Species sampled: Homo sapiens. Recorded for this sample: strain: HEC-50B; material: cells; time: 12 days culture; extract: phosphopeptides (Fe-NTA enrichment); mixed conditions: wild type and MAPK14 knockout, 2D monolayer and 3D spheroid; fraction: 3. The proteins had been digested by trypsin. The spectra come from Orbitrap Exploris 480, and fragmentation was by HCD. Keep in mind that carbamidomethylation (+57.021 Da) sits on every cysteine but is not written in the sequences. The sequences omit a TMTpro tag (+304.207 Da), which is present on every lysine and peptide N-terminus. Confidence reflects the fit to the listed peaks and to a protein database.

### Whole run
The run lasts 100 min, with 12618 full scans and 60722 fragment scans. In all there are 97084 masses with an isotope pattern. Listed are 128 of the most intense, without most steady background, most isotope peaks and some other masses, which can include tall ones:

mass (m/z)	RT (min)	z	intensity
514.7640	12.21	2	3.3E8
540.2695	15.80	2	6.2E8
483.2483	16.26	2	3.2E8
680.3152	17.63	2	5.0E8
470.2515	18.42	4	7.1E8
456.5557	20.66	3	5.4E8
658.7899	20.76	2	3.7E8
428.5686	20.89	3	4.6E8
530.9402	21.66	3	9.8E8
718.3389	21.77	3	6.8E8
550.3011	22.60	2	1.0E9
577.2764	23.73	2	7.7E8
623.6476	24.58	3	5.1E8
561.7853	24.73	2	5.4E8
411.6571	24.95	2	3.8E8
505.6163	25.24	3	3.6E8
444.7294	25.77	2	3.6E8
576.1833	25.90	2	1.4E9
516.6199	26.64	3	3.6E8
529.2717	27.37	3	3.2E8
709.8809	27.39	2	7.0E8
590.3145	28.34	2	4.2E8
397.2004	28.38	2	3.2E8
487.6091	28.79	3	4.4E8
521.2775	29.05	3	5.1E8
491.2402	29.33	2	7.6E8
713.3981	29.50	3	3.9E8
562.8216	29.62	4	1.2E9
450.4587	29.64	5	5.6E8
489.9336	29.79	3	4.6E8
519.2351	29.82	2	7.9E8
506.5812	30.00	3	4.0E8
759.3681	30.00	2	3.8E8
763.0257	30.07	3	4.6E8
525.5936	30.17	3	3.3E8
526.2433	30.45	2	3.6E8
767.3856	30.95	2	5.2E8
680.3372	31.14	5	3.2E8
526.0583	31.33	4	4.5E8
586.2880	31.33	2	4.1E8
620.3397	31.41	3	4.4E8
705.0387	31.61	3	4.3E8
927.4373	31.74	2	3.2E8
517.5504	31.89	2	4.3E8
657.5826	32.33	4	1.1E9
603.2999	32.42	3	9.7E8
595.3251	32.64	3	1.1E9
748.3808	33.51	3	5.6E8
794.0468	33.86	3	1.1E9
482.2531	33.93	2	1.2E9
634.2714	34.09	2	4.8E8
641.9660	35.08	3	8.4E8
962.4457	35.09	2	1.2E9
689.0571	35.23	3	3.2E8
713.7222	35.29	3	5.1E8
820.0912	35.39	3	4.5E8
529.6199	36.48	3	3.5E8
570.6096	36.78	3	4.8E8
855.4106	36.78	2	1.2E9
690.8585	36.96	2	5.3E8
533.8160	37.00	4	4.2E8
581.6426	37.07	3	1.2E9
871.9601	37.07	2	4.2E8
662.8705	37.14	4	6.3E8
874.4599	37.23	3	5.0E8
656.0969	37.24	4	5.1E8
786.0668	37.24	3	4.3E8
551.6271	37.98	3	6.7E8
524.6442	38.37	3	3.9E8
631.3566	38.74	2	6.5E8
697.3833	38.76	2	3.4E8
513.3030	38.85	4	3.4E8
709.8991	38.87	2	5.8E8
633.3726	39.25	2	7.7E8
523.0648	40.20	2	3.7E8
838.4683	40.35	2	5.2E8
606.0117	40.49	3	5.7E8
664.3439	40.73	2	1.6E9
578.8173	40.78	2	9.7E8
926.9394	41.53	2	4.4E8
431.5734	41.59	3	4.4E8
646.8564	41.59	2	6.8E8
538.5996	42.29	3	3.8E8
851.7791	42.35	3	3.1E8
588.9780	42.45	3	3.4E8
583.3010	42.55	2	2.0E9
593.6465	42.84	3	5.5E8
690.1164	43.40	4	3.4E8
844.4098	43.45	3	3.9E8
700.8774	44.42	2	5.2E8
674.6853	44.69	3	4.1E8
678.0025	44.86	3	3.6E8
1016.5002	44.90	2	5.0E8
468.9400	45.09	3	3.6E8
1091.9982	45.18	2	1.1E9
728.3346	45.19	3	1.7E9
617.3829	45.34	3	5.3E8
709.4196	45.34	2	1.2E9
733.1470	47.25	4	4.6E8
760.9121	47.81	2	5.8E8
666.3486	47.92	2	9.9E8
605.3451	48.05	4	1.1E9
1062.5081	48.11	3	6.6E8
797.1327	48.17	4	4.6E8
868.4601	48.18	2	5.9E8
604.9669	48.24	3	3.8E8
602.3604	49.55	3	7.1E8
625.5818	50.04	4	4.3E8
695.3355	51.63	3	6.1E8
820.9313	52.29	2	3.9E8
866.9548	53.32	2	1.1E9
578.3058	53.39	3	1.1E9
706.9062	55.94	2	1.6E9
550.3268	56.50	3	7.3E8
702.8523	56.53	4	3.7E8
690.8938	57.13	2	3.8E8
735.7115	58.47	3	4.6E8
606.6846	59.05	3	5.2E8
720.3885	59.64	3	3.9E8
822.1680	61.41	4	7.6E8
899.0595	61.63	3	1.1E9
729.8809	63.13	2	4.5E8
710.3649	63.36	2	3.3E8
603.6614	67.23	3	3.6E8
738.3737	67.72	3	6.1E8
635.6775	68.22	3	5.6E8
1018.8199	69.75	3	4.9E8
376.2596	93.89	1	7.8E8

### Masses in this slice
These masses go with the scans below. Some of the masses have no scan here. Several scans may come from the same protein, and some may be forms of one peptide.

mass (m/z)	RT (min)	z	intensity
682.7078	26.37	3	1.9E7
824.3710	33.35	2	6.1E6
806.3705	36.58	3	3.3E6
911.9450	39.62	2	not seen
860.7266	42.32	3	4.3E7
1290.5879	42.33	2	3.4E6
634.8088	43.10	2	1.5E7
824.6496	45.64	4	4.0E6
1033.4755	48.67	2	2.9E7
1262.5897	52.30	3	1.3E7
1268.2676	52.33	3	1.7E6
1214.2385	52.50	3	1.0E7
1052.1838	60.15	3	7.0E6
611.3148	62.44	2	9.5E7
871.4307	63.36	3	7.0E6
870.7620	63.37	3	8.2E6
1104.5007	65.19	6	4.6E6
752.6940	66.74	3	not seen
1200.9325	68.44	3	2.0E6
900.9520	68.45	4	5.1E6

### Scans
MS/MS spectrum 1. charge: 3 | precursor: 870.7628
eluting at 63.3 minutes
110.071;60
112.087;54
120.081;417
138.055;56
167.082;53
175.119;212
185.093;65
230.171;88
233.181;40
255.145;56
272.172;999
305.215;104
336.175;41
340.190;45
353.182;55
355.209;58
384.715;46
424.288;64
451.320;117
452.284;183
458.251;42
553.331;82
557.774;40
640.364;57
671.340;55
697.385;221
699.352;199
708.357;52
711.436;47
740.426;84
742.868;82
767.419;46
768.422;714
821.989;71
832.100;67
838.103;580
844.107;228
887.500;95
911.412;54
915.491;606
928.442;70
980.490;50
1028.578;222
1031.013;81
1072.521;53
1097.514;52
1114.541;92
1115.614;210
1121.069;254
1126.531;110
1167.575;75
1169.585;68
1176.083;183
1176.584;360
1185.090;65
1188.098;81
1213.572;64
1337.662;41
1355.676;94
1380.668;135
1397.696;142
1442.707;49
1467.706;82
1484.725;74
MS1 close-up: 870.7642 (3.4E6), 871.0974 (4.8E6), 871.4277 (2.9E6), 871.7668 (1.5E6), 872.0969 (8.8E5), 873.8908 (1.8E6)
Peak annotations: imm R-NH3 at 112.087; imm F at 120.081; internal SP-H2O at 167.082; y1 at 175.119; internal SP at 185.093; y2-NH3 at 255.145; y2 at 272.172; intact tag at 305.215; y5-H3PO4^2 at 336.175; y3-H3PO4 at 355.209; a1 at 424.288; b1 at 452.284; b2 at 553.331; y9-H3PO4^2 at 557.774; b3 at 640.364; y5-H3PO4 at 671.340; b4 at 697.385; y12-H3PO4^2 at 699.352; a5 at 740.426; y13-H3PO4^2 at 742.868; b5 at 768.422; parent-H3PO4^3 at 838.103; a6 at 887.500; b6 at 915.491; y7-H3PO4 at 928.442; y18-H3PO4^2 at 980.490; b7 at 1028.578; y19-H3PO4^2 at 1031.013; y9-H3PO4 at 1114.541; b8 at 1115.614; b18-H3PO4^2 at 1121.069; y12-H3PO4 at 1397.696; y13-H3PO4 at 1484.725
Matches:
  FTSGAFLSPSVSVQECRT(+79.97)PR (confident)
Protein: Nuclear pore complex protein Nup98-Nup96 (NUP98, P52948)

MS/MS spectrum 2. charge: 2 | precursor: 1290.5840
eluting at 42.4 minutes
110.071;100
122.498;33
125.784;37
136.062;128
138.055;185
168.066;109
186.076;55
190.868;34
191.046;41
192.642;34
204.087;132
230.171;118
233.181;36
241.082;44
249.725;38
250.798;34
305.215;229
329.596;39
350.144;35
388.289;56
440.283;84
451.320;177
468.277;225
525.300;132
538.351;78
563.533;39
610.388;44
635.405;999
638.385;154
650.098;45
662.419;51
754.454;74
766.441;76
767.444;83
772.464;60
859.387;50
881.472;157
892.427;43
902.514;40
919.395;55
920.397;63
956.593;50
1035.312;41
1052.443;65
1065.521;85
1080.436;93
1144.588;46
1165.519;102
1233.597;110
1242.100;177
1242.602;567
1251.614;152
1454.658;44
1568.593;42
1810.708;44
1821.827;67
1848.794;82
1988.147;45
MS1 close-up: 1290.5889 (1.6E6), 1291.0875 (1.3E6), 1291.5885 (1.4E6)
Peak annotations: imm H at 110.071; intact tag at 305.215; a1 at 440.283; y1 at 451.320; b1 at 468.277; b2 at 525.300; y2 at 538.351; a3 at 610.388; y3 at 635.405; b3 at 638.385; y4-H2O at 754.454; b4 at 766.441; y4 at 772.464; b5 at 881.472; b7-H3PO4 at 1065.521
Matches:
  YGLQDS(+79.97)DEEEEEHPSK (confident)
Protein: Nuclear pore complex protein Nup98-Nup96 (NUP98, P52948)

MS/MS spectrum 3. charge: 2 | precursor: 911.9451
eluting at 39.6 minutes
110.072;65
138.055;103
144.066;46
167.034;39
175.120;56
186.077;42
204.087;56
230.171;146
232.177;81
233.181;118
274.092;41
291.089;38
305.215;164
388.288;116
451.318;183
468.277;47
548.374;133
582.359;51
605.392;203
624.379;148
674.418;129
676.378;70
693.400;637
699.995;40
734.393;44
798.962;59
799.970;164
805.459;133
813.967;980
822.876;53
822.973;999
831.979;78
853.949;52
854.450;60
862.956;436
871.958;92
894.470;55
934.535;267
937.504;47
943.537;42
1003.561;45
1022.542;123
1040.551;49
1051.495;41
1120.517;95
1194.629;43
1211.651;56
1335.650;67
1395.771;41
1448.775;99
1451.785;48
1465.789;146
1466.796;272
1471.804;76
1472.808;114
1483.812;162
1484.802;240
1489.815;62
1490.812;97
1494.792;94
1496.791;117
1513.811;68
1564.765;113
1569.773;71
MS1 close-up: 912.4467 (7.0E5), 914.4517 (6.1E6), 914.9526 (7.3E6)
Peak annotations: intact tag at 305.215; y1 at 451.318; b1 at 468.277; y2 at 548.374; y3 at 605.392; b2 at 624.379; y4-H3PO4 at 674.418; b3-H3PO4 at 693.400; parent-H3PO4^2 at 862.956; y6-H3PO4 at 934.535; b5 at 1051.495; b6-H3PO4 at 1120.517
Matches:
  YRS(+79.97)PYS(+79.97)GPK (confident)
Protein: RNA-binding protein 39 (RBM39, Q14498)

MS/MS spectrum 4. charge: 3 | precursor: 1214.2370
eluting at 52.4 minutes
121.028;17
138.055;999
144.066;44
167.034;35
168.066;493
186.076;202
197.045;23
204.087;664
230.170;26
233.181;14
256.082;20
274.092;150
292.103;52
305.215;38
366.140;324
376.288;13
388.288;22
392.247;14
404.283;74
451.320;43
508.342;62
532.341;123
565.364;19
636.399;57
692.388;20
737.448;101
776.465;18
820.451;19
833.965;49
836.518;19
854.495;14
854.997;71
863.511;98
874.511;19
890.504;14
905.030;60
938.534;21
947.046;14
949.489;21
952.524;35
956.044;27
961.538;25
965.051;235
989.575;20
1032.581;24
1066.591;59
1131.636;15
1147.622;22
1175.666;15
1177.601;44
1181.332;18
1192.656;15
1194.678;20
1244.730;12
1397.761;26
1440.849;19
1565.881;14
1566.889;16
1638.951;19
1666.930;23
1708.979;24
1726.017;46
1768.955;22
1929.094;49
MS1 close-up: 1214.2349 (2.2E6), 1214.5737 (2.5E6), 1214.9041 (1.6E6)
Peak annotations: HexNAc fragment at 138.055; HexNAc fragment at 144.066; HexNAc-2H2O at 168.066; HexNAc-H2O at 186.076; HexNAc at 204.087; NeuAc-H2O at 274.092; NeuAc at 292.103; intact tag at 305.215; HexHexNAc at 366.140; a1 at 376.288; b1 at 404.283; y1 at 451.320; y2 at 508.342; b2 at 532.341; y3 at 636.399; y4 at 737.448; b4 at 776.465; y5 at 836.518; Y0^2 at 863.511; b5 at 890.504; Y1^2 at 965.051; b6 at 989.575; Y2^2 at 1066.591; Y3^2 at 1147.622; y8 at 1194.678; Y0 at 1726.017; Y1 at 1929.094
Matches:
  VQPFN(+1913.68)VTQGK with an M+1 precursor (probable)
Protein: Lysosome-associated membrane glycoprotein 2 (LAMP2, P13473)

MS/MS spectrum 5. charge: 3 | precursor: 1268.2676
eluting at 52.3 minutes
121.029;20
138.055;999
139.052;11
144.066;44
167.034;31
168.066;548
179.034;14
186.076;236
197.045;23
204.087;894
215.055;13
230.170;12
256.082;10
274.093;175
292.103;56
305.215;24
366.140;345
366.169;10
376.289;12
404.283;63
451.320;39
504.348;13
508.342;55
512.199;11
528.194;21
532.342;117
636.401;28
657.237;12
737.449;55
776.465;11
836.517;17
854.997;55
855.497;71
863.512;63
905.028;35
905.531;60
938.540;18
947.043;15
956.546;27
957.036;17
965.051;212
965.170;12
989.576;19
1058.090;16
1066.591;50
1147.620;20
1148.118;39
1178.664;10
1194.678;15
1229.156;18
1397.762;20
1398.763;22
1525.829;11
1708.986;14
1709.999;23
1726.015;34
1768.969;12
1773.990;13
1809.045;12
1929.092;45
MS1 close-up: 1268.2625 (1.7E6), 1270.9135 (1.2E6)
Peak annotations: HexNAc fragment at 138.055; HexNAc fragment at 144.066; HexNAc-2H2O at 168.066; HexNAc-H2O at 186.076; HexNAc at 204.087; intact tag at 305.215; HexHexNAc at 366.140; a1 at 376.289; b1 at 404.283; y1 at 451.320; a2 at 504.348; y2 at 508.342; HexHexNAcFuc at 512.199; Hex2HexNAc at 528.194; b2 at 532.342; y3 at 636.401; y4 at 737.449; b4 at 776.465; y5 at 836.517; Y0^2 at 863.512; Y1^2 at 965.051; b6 at 989.576; Y2^2 at 1066.591; Y3^2 at 1147.620; Y3^2 isotope at 1148.118; y8 at 1194.678; Y0 at 1726.015; Y1 at 1929.092
Matches:
  VQPFNVTQGK with an N-glycan of about 2077 Da, composition not settled (probable)
Protein: Lysosome-associated membrane glycoprotein 2 (LAMP2, P13473)

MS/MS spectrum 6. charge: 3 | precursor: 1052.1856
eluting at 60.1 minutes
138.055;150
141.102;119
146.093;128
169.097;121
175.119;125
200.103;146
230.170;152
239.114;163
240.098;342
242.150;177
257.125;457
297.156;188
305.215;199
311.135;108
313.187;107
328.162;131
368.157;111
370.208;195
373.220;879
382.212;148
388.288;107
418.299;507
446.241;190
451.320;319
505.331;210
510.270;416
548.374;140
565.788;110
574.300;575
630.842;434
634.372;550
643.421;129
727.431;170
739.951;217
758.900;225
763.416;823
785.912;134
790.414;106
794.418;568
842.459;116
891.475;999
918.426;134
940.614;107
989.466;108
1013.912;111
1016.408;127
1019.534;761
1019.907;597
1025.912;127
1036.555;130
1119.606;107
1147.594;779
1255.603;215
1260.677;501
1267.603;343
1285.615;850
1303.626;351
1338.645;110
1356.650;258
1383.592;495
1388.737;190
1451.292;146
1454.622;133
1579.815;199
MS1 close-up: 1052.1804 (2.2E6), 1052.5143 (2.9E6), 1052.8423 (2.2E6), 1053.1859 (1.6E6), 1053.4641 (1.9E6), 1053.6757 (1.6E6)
Peak annotations: internal AP-CO at 141.102; internal AP at 169.097; y1 at 175.119; internal QA at 200.103; internal QL at 242.150; internal QQ at 257.125; internal PAQ at 297.156; intact tag at 305.215; internal QAL at 313.187; internal QQA at 328.162; internal QQL at 370.208; y3 at 373.220; b1 at 418.299; b2 at 505.331; b3 at 634.372; b4 at 763.416; b5 at 891.475; y9-H3PO4 at 918.426; y10-H3PO4 at 989.466; y9 at 1016.408; b6 at 1019.534; b7 at 1147.594; b8 at 1260.677; y13-H3PO4 at 1285.615; y14-H3PO4 at 1356.650; y13 at 1383.592; b9 at 1388.737; y14 at 1454.622
Matches:
  ISEEQQQLQQALAPAQASSNSST(+79.97)PTR (possible)
  ISEEQQQLQQALAPAQASSNSS(+79.97)TPTR (unlikely)
  ISEEQQQLQQALAPAQASSNS(+79.97)STPTR (unlikely)
  ISEEQQQLQQALAPAQAS(+79.97)SNSSTPTR (unlikely)
Protein: Isoform 5 of Golgin subfamily A member 4 (GOLGA4, Q13439-5) (or a close relative)

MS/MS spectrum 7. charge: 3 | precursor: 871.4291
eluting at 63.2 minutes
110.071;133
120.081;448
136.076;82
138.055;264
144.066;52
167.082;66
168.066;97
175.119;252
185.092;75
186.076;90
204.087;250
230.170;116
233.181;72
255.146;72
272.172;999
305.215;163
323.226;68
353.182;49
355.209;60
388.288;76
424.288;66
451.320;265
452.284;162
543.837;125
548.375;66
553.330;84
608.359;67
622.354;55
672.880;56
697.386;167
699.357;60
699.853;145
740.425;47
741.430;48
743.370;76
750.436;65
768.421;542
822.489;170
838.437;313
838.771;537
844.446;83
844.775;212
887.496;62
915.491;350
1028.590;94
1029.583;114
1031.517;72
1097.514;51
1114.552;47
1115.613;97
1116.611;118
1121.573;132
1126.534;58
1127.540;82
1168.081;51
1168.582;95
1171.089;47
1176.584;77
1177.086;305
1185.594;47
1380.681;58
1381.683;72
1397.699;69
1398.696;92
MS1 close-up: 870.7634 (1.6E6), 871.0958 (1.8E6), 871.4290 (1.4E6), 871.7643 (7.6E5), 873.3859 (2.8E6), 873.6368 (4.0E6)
Peak annotations: imm F at 120.081; y1 at 175.119; y2-NH3 at 255.146; y2 at 272.172; intact tag at 305.215; y3-H3PO4 at 355.209; a1 at 424.288; b1 at 452.284; b2 at 553.330; b3-H2O at 622.354; b4 at 697.386; y12-H3PO4^2 at 699.357; y12-H3PO4^2 isotope at 699.853; a5 at 740.425; a5 isotope at 741.430; b5 at 768.421; a6 at 887.496; b6 at 915.491; y9-H3PO4 at 1114.552; b8 at 1115.613; b8 isotope at 1116.611; y12-H3PO4 at 1397.699; y12-H3PO4 isotope at 1398.696
Matches:
  FTSGAFLSPSVSVQECRT(+79.97)PR with an M+2 precursor (probable)
Protein: Nuclear pore complex protein Nup98-Nup96 (NUP98, P52948)

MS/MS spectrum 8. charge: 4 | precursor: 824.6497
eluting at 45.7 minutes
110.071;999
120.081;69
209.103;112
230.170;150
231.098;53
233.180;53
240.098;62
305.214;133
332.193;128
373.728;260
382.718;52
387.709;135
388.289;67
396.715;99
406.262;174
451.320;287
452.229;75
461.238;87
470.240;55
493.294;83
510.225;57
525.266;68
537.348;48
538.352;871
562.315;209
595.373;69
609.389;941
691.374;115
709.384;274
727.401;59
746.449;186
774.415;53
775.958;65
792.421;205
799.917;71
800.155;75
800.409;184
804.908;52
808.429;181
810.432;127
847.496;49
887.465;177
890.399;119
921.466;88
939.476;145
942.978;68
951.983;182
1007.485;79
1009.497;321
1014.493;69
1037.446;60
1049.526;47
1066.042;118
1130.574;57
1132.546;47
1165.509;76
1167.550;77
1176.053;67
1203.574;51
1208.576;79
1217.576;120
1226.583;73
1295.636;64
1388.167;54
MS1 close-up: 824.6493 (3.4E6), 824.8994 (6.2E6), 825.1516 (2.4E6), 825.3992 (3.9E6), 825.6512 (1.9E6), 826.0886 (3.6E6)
Peak annotations: imm H at 110.071; imm F at 120.081; internal HA at 209.103; internal TE at 231.098; intact tag at 305.214; y4^2 at 373.728; b1 at 406.262; y1 at 451.320; b2 at 493.294; y2 at 538.352; b3-H3PO4 at 562.315; y3 at 609.389; b4-H3PO4 at 709.384; y4 at 746.449; y12-NH3^2 at 799.917; parent-H3PO4^4 at 800.155; parent-H3PO4^4 isotope at 800.409; y12^2 at 808.429; b5-H3PO4 at 810.432; y5 at 847.496; y14^2 at 887.465; b5-H2O at 890.399; b6-H3PO4 at 939.476; y15-H2O^2 at 942.978; y15^2 at 951.983; y16^2 at 1009.497; b6 at 1037.446; y17^2 at 1066.042; b18-H3PO4^2 at 1132.546; b7 at 1165.509; b19-H3PO4^2 at 1176.053; b20-H3PO4^2 at 1226.583; b9-H3PO4 at 1295.636
Matches:
  TSS(+79.97)FTEQLDEGTPNRENASTHASK (likely)
  TSSFT(+79.97)EQLDEGTPNRENASTHASK (unlikely)
Protein: Isoform 5 of Golgin subfamily A member 4 (GOLGA4, Q13439-5)

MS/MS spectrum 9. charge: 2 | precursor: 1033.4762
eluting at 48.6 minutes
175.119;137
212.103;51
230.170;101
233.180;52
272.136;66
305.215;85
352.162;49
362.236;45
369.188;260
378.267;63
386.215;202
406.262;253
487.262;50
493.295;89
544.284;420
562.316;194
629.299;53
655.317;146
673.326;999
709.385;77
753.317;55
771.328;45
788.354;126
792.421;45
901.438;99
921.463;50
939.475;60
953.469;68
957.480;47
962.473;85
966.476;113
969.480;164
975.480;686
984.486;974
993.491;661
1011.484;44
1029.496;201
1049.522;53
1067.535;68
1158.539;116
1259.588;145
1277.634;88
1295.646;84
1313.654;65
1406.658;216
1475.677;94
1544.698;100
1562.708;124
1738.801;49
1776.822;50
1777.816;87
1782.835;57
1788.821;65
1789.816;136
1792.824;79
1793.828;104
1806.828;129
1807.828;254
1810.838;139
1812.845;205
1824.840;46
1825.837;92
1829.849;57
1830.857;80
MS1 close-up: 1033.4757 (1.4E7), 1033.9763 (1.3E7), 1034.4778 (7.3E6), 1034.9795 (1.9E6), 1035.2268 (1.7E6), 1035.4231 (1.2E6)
Peak annotations: y1 at 175.119; internal PN at 212.103; y2-NH3 at 272.136; intact tag at 305.215; y3-NH3 at 369.188; a1 at 378.267; y3 at 386.215; b1 at 406.262; y4 at 487.262; b2 at 493.295; y5 at 544.284; b3-H3PO4 at 562.316; y6-H2O at 655.317; y6 at 673.326; b4-H3PO4 at 709.385; y7-NH3 at 771.328; y7 at 788.354; y8 at 901.438; b6-H3PO4 at 939.475; parent-H3PO4^2 at 984.486; y9-H2O at 1011.484; y9 at 1029.496; b7-H3PO4 at 1067.535; y10 at 1158.539; y11 at 1259.588; b9-H3PO4 at 1295.646; y12 at 1406.658; y13-H3PO4 at 1475.677; y14-H3PO4 at 1562.708
Matches:
  TSS(+79.97)FTEQLDEGTPNR (confident)
Protein: Isoform 5 of Golgin subfamily A member 4 (GOLGA4, Q13439-5) (or a close relative)

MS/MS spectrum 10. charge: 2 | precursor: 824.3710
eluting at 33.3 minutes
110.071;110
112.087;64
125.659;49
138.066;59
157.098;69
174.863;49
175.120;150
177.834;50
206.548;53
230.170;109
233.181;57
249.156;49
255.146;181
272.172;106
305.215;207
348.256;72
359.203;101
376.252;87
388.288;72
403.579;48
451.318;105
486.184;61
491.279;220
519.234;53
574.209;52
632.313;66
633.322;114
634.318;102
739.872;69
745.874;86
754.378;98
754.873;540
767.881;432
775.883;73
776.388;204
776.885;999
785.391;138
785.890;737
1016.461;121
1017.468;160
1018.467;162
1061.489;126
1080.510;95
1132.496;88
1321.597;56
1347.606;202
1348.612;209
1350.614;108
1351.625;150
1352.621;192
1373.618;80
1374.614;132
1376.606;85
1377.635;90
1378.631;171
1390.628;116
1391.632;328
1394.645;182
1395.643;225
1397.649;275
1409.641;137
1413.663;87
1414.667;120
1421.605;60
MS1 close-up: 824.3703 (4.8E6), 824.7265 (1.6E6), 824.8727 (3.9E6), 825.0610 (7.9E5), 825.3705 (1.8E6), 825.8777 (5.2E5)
Peak annotations: imm R-NH3 at 112.087; y1 at 175.120; y2-NH3 at 255.146; y2 at 272.172; intact tag at 305.215; a1 at 348.256; y3 at 359.203; b1 at 376.252; b2 at 491.279; y4 at 519.234; y5 at 632.313
Matches:
  ADTS(+79.97)QEICSPR (possible)
  ADT(+79.97)SQEICSPR (possible)
Protein: Nuclear pore complex protein Nup98-Nup96 (NUP98, P52948)

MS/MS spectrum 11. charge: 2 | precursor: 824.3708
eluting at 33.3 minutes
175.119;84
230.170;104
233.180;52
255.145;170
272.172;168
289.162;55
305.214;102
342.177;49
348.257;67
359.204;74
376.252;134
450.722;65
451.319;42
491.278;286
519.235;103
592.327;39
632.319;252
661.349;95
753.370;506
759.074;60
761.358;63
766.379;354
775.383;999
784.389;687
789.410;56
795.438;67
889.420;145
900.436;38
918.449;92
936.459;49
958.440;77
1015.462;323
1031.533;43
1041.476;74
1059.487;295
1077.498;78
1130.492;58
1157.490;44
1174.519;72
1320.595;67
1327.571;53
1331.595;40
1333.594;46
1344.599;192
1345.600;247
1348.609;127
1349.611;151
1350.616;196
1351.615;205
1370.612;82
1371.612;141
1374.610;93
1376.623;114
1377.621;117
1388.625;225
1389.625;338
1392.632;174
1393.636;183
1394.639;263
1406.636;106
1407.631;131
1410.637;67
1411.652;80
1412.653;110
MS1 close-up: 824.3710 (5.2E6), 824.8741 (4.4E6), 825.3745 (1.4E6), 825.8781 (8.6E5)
Peak annotations: y1 at 175.119; y2-NH3 at 255.145; y2 at 272.172; intact tag at 305.214; y3-NH3 at 342.177; a1 at 348.257; y3 at 359.204; b1 at 376.252; b2 at 491.278; y4 at 519.235; b3 at 592.327; y5 at 632.319; b4-H3PO4 at 661.349; y6 at 761.358; parent-H3PO4^2 at 775.383; b5-H3PO4 at 789.410; y7 at 889.420; b6-H3PO4 at 918.449; y8-H3PO4 at 958.440; b7-H3PO4 at 1031.533; y9-H3PO4 at 1059.487; y10-H3PO4 at 1174.519
Matches:
  ADTS(+79.97)QEICSPR (confident)
Protein: Nuclear pore complex protein Nup98-Nup96 (NUP98, P52948)

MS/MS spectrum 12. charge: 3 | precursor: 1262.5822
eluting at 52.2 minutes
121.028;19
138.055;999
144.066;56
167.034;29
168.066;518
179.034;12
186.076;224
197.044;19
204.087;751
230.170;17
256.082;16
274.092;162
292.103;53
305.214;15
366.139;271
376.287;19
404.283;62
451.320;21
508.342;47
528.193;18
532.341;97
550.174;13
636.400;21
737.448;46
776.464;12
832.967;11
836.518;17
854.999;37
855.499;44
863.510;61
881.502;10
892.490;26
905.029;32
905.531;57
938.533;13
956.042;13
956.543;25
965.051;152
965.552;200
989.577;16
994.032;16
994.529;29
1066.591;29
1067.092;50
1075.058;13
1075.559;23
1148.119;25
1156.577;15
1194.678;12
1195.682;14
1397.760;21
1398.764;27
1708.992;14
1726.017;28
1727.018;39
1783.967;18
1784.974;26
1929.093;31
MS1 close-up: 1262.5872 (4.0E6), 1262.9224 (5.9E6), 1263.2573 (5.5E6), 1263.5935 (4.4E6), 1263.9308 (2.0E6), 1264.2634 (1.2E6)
Peak annotations: HexNAc fragment at 138.055; HexNAc fragment at 144.066; HexNAc-2H2O at 168.066; HexNAc-H2O at 186.076; HexNAc at 204.087; NeuAc-H2O at 274.092; NeuAc at 292.103; intact tag at 305.214; HexHexNAc at 366.139; a1 at 376.287; b1 at 404.283; y1 at 451.320; y2 at 508.342; Hex2HexNAc at 528.193; b2 at 532.341; y3 at 636.400; y4 at 737.448; b4 at 776.464; y5 at 836.518; Y0^2 at 863.510; Y1^2 at 965.051; Y1^2 isotope at 965.552; b6 at 989.577; Y2^2 at 1066.591; Y2^2 isotope at 1067.092; y8 at 1194.678; y8 isotope at 1195.682; Y0 at 1726.017; Y0 isotope at 1727.018; Y1 at 1929.093
Matches:
  VQPFNVTQGK plus an N-glycan near 2060 Da; its composition is open (probable)
Protein: Lysosome-associated membrane glycoprotein 2 (LAMP2, P13473)

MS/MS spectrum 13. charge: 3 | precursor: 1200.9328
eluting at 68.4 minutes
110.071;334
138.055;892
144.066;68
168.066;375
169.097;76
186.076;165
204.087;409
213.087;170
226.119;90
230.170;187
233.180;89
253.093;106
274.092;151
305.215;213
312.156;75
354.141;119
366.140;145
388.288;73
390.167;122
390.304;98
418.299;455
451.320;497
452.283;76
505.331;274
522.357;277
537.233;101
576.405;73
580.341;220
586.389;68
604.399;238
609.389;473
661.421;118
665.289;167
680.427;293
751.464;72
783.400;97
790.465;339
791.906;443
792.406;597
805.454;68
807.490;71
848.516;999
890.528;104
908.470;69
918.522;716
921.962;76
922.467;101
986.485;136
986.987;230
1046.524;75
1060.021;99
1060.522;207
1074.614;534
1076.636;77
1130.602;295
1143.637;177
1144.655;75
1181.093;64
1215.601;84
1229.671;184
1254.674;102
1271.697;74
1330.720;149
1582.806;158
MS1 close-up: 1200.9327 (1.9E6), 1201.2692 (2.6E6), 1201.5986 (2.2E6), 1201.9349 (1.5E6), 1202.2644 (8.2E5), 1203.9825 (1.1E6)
Peak annotations: imm H at 110.071; internal PA at 169.097; internal PD at 213.087; internal QP at 226.119; internal HD at 253.093; intact tag at 305.215; internal PDV at 312.156; internal THD at 354.141; internal PYE at 390.167; a1 at 390.304; b1 at 418.299; y1 at 451.320; b2 at 505.331; y2 at 522.357; internal PYEF at 537.233; a3 at 576.405; b3-H2O at 586.389; b3 at 604.399; y3 at 609.389; b4 at 661.421; internal PDVTHD at 665.289; y4 at 680.427; y5 at 751.464; b12-NH3^2 at 783.400; b5 at 790.465; b12^2 at 791.906; b12^2 isotope at 792.406; y6 at 848.516; a6 at 890.528; b6 at 918.522; b14^2 at 921.962; b14^2 isotope at 922.467; b15^2 at 986.485; b15^2 isotope at 986.987; b16^2 at 1060.021; b16^2 isotope at 1060.522; y8 at 1074.614; b8 at 1130.602; y9-H3PO4 at 1143.637; b9 at 1229.671; y10-H3PO4 at 1271.697; b10 at 1330.720; b12 at 1582.806
Matches:
  LSVGEQPDVTHDPYEFLQS(+79.97)PEPAASAK (confident)
Protein: Bromodomain-containing protein 9 (BRD9, Q9H8M2)

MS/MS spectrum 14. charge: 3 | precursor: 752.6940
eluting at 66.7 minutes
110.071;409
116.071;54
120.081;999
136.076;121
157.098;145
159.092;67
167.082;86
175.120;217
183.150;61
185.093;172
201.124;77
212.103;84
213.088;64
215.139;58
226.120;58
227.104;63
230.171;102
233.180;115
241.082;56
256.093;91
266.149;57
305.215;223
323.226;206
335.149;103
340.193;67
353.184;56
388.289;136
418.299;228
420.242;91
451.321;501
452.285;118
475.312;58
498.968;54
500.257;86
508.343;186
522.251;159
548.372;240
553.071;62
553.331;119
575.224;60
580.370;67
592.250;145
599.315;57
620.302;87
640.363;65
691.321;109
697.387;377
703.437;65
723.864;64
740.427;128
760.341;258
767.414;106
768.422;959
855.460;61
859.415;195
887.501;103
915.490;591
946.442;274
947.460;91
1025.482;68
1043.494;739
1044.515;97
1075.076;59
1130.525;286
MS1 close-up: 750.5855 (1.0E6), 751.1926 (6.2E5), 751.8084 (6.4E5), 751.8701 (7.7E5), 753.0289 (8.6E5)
Relative to scan 1, this peptide measures about 354.21 Da lighter. Shared peaks include scan 1's b1, b2, b3, b4, b5, b6 and y1.
Peak annotations: imm F at 120.081; internal SP-CO at 157.098; internal SP-H2O at 167.082; y1 at 175.120; internal SP at 185.093; internal LS at 201.124; intact tag at 305.215; y2 at 335.149; b1 at 452.285; y9-H3PO4^2 at 522.251; b2 at 553.331; y4-NH3 at 575.224; y4 at 592.250; b3 at 640.363; y5 at 691.321; b4 at 697.387; a5 at 740.427; y6-H3PO4 at 760.341; b5 at 768.422; y7-H3PO4 at 859.415; a6 at 887.501; b6 at 915.490; y8-H3PO4 at 946.442; y9-H3PO4 at 1043.494; y10-H3PO4 at 1130.525
Matches:
  FTSGAFLSPSVS(+79.97)VQECR (confident)
Protein: Nuclear pore complex protein Nup98-Nup96 (NUP98, P52948)

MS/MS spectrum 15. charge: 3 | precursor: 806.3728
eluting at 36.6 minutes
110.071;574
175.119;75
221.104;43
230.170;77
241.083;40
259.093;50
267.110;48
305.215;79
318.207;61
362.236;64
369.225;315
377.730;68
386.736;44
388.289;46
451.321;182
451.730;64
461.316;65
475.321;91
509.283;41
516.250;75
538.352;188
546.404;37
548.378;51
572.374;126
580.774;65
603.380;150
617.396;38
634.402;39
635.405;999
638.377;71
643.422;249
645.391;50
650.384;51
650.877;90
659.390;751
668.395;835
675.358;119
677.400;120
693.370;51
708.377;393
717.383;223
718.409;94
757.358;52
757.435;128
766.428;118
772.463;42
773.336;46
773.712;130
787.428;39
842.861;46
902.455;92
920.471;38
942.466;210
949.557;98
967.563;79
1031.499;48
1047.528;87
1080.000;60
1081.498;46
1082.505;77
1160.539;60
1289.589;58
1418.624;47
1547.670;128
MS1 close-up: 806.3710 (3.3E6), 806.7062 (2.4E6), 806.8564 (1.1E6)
Compared with scan 2, this peptide measures about 163.06 Da lighter. Recurring here: that scan's y1, y2, y3 and y4. Shifted by that mass: scan 2's b2 to 362.236 (b1 here), b3 to 475.321 (b2 here), b4 to 603.380 (b3 here), b5 to 718.409 (b4 here).
Peak annotations: imm H at 110.071; intact tag at 305.215; y3^2 at 318.207; b1 at 362.236; y4-H2O^2 at 377.730; y4^2 at 386.736; y1 at 451.321; b2 at 475.321; y2 at 538.352; b3 at 603.380; y3-H2O at 617.396; y3 at 635.405; b4 at 718.409; y4 at 772.463; parent-H3PO4^3 at 773.712; b5-H3PO4 at 787.428; b12-H3PO4^2 at 842.861; b6-H3PO4 at 902.455; b7-H3PO4 at 1031.499; b8-H3PO4 at 1160.539; b9-H3PO4 at 1289.589; b10-H3PO4 at 1418.624; b11-H3PO4 at 1547.670
Matches:
  GLQDS(+79.97)DEEEEEHPSK (confident)
Protein: Nuclear pore complex protein Nup98-Nup96 (NUP98, P52948)

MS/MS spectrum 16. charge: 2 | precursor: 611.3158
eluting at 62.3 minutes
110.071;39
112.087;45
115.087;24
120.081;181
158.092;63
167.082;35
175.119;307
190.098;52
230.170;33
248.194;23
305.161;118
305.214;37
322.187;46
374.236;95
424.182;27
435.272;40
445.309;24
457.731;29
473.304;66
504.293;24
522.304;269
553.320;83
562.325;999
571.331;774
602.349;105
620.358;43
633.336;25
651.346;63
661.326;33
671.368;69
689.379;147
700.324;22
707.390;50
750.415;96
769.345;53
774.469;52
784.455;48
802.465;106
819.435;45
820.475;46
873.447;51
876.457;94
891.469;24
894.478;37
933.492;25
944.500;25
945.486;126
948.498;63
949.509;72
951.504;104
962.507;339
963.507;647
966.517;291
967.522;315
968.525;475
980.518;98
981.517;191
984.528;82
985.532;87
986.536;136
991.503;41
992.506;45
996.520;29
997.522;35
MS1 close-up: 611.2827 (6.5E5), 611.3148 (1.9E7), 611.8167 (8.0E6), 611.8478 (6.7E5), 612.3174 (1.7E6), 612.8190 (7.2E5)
Peak annotations: imm R-NH3 at 112.087; imm F at 120.081; y1-NH3 at 158.092; y1 at 175.119; y2-NH3 at 305.161; intact tag at 305.214; y2 at 322.187; y3 at 435.272; b2-H3PO4 at 473.304; y4-H2O at 504.293; y4 at 522.304; parent-H3PO4^2 at 562.325; b3-H3PO4 at 602.349; y5-H2O at 633.336; y5 at 651.346; b4-H3PO4 at 689.379; b3 at 700.324; y6 at 750.415; b4-H2O at 769.345; b5-H3PO4 at 802.465
Matches:
  S(+79.97)VESLFR (confident)
Protein: Isoform 5 of Golgin subfamily A member 4 (GOLGA4, Q13439-5) (or a close relative)

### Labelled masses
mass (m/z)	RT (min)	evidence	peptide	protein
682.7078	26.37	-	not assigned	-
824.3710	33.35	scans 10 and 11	ADTS(+79.97)QEICSPR	NUP98
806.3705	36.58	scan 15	GLQDS(+79.97)DEEEEEHPSK	NUP98
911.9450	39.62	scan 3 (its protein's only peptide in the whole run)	YRS(+79.97)PYS(+79.97)GPK	RBM39 (rests on one peptide)
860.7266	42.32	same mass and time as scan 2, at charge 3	YGLQDS(+79.97)DEEEEEHPSK	NUP98
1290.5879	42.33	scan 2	YGLQDS(+79.97)DEEEEEHPSK	NUP98
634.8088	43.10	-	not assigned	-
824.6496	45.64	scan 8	TSS(+79.97)FTEQLDEGTPNRENASTHASK (site uncertain)	GOLGA4
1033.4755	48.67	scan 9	TSS(+79.97)FTEQLDEGTPNR	GOLGA4 (or a close relative)
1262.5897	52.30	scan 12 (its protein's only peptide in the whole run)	VQPFNVTQGK with an N-glycan of about 2060 Da, composition not settled	LAMP2 (rests on one peptide)
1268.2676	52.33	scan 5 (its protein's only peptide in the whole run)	VQPFNVTQGK plus an N-glycan near 2077 Da; its composition is open	LAMP2 (rests on one peptide)
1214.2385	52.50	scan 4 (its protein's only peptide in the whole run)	VQPFN(+1913.68)VTQGK with an M+1 precursor	LAMP2 (rests on one peptide)
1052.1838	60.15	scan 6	ISEEQQQLQQALAPAQASSNSST(+79.97)PTR (site uncertain)	GOLGA4 (or a close relative)
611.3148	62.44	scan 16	S(+79.97)VESLFR	GOLGA4 (or a close relative)
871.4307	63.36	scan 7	FTSGAFLSPSVSVQECRT(+79.97)PR with an M+2 precursor	NUP98
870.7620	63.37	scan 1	FTSGAFLSPSVSVQECRT(+79.97)PR	NUP98
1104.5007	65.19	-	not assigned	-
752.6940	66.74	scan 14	FTSGAFLSPSVS(+79.97)VQECR	NUP98
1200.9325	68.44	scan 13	LSVGEQPDVTHDPYEFLQS(+79.97)PEPAASAK	BRD9
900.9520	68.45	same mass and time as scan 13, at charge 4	LSVGEQPDVTHDPYEFLQS(+79.97)PEPAASAK	BRD9

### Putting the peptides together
- Scans 1, 2, 7, 10, 11, 14 and 15: 5 peptides of Nuclear pore complex protein Nup98-Nup96 (NUP98, P52948). These scans cover residues 883-898, 1020-1030 and 1053-1072 of its 1817 residues.
- Scans 6, 8, 9 and 16: 4 peptides of Isoform 5 of Golgin subfamily A member 4 (GOLGA4, Q13439-5). These scans cover residues 9-34, 39-62 and 93-99 of its 2243 residues. 3 of the peptides could also come from a close relative.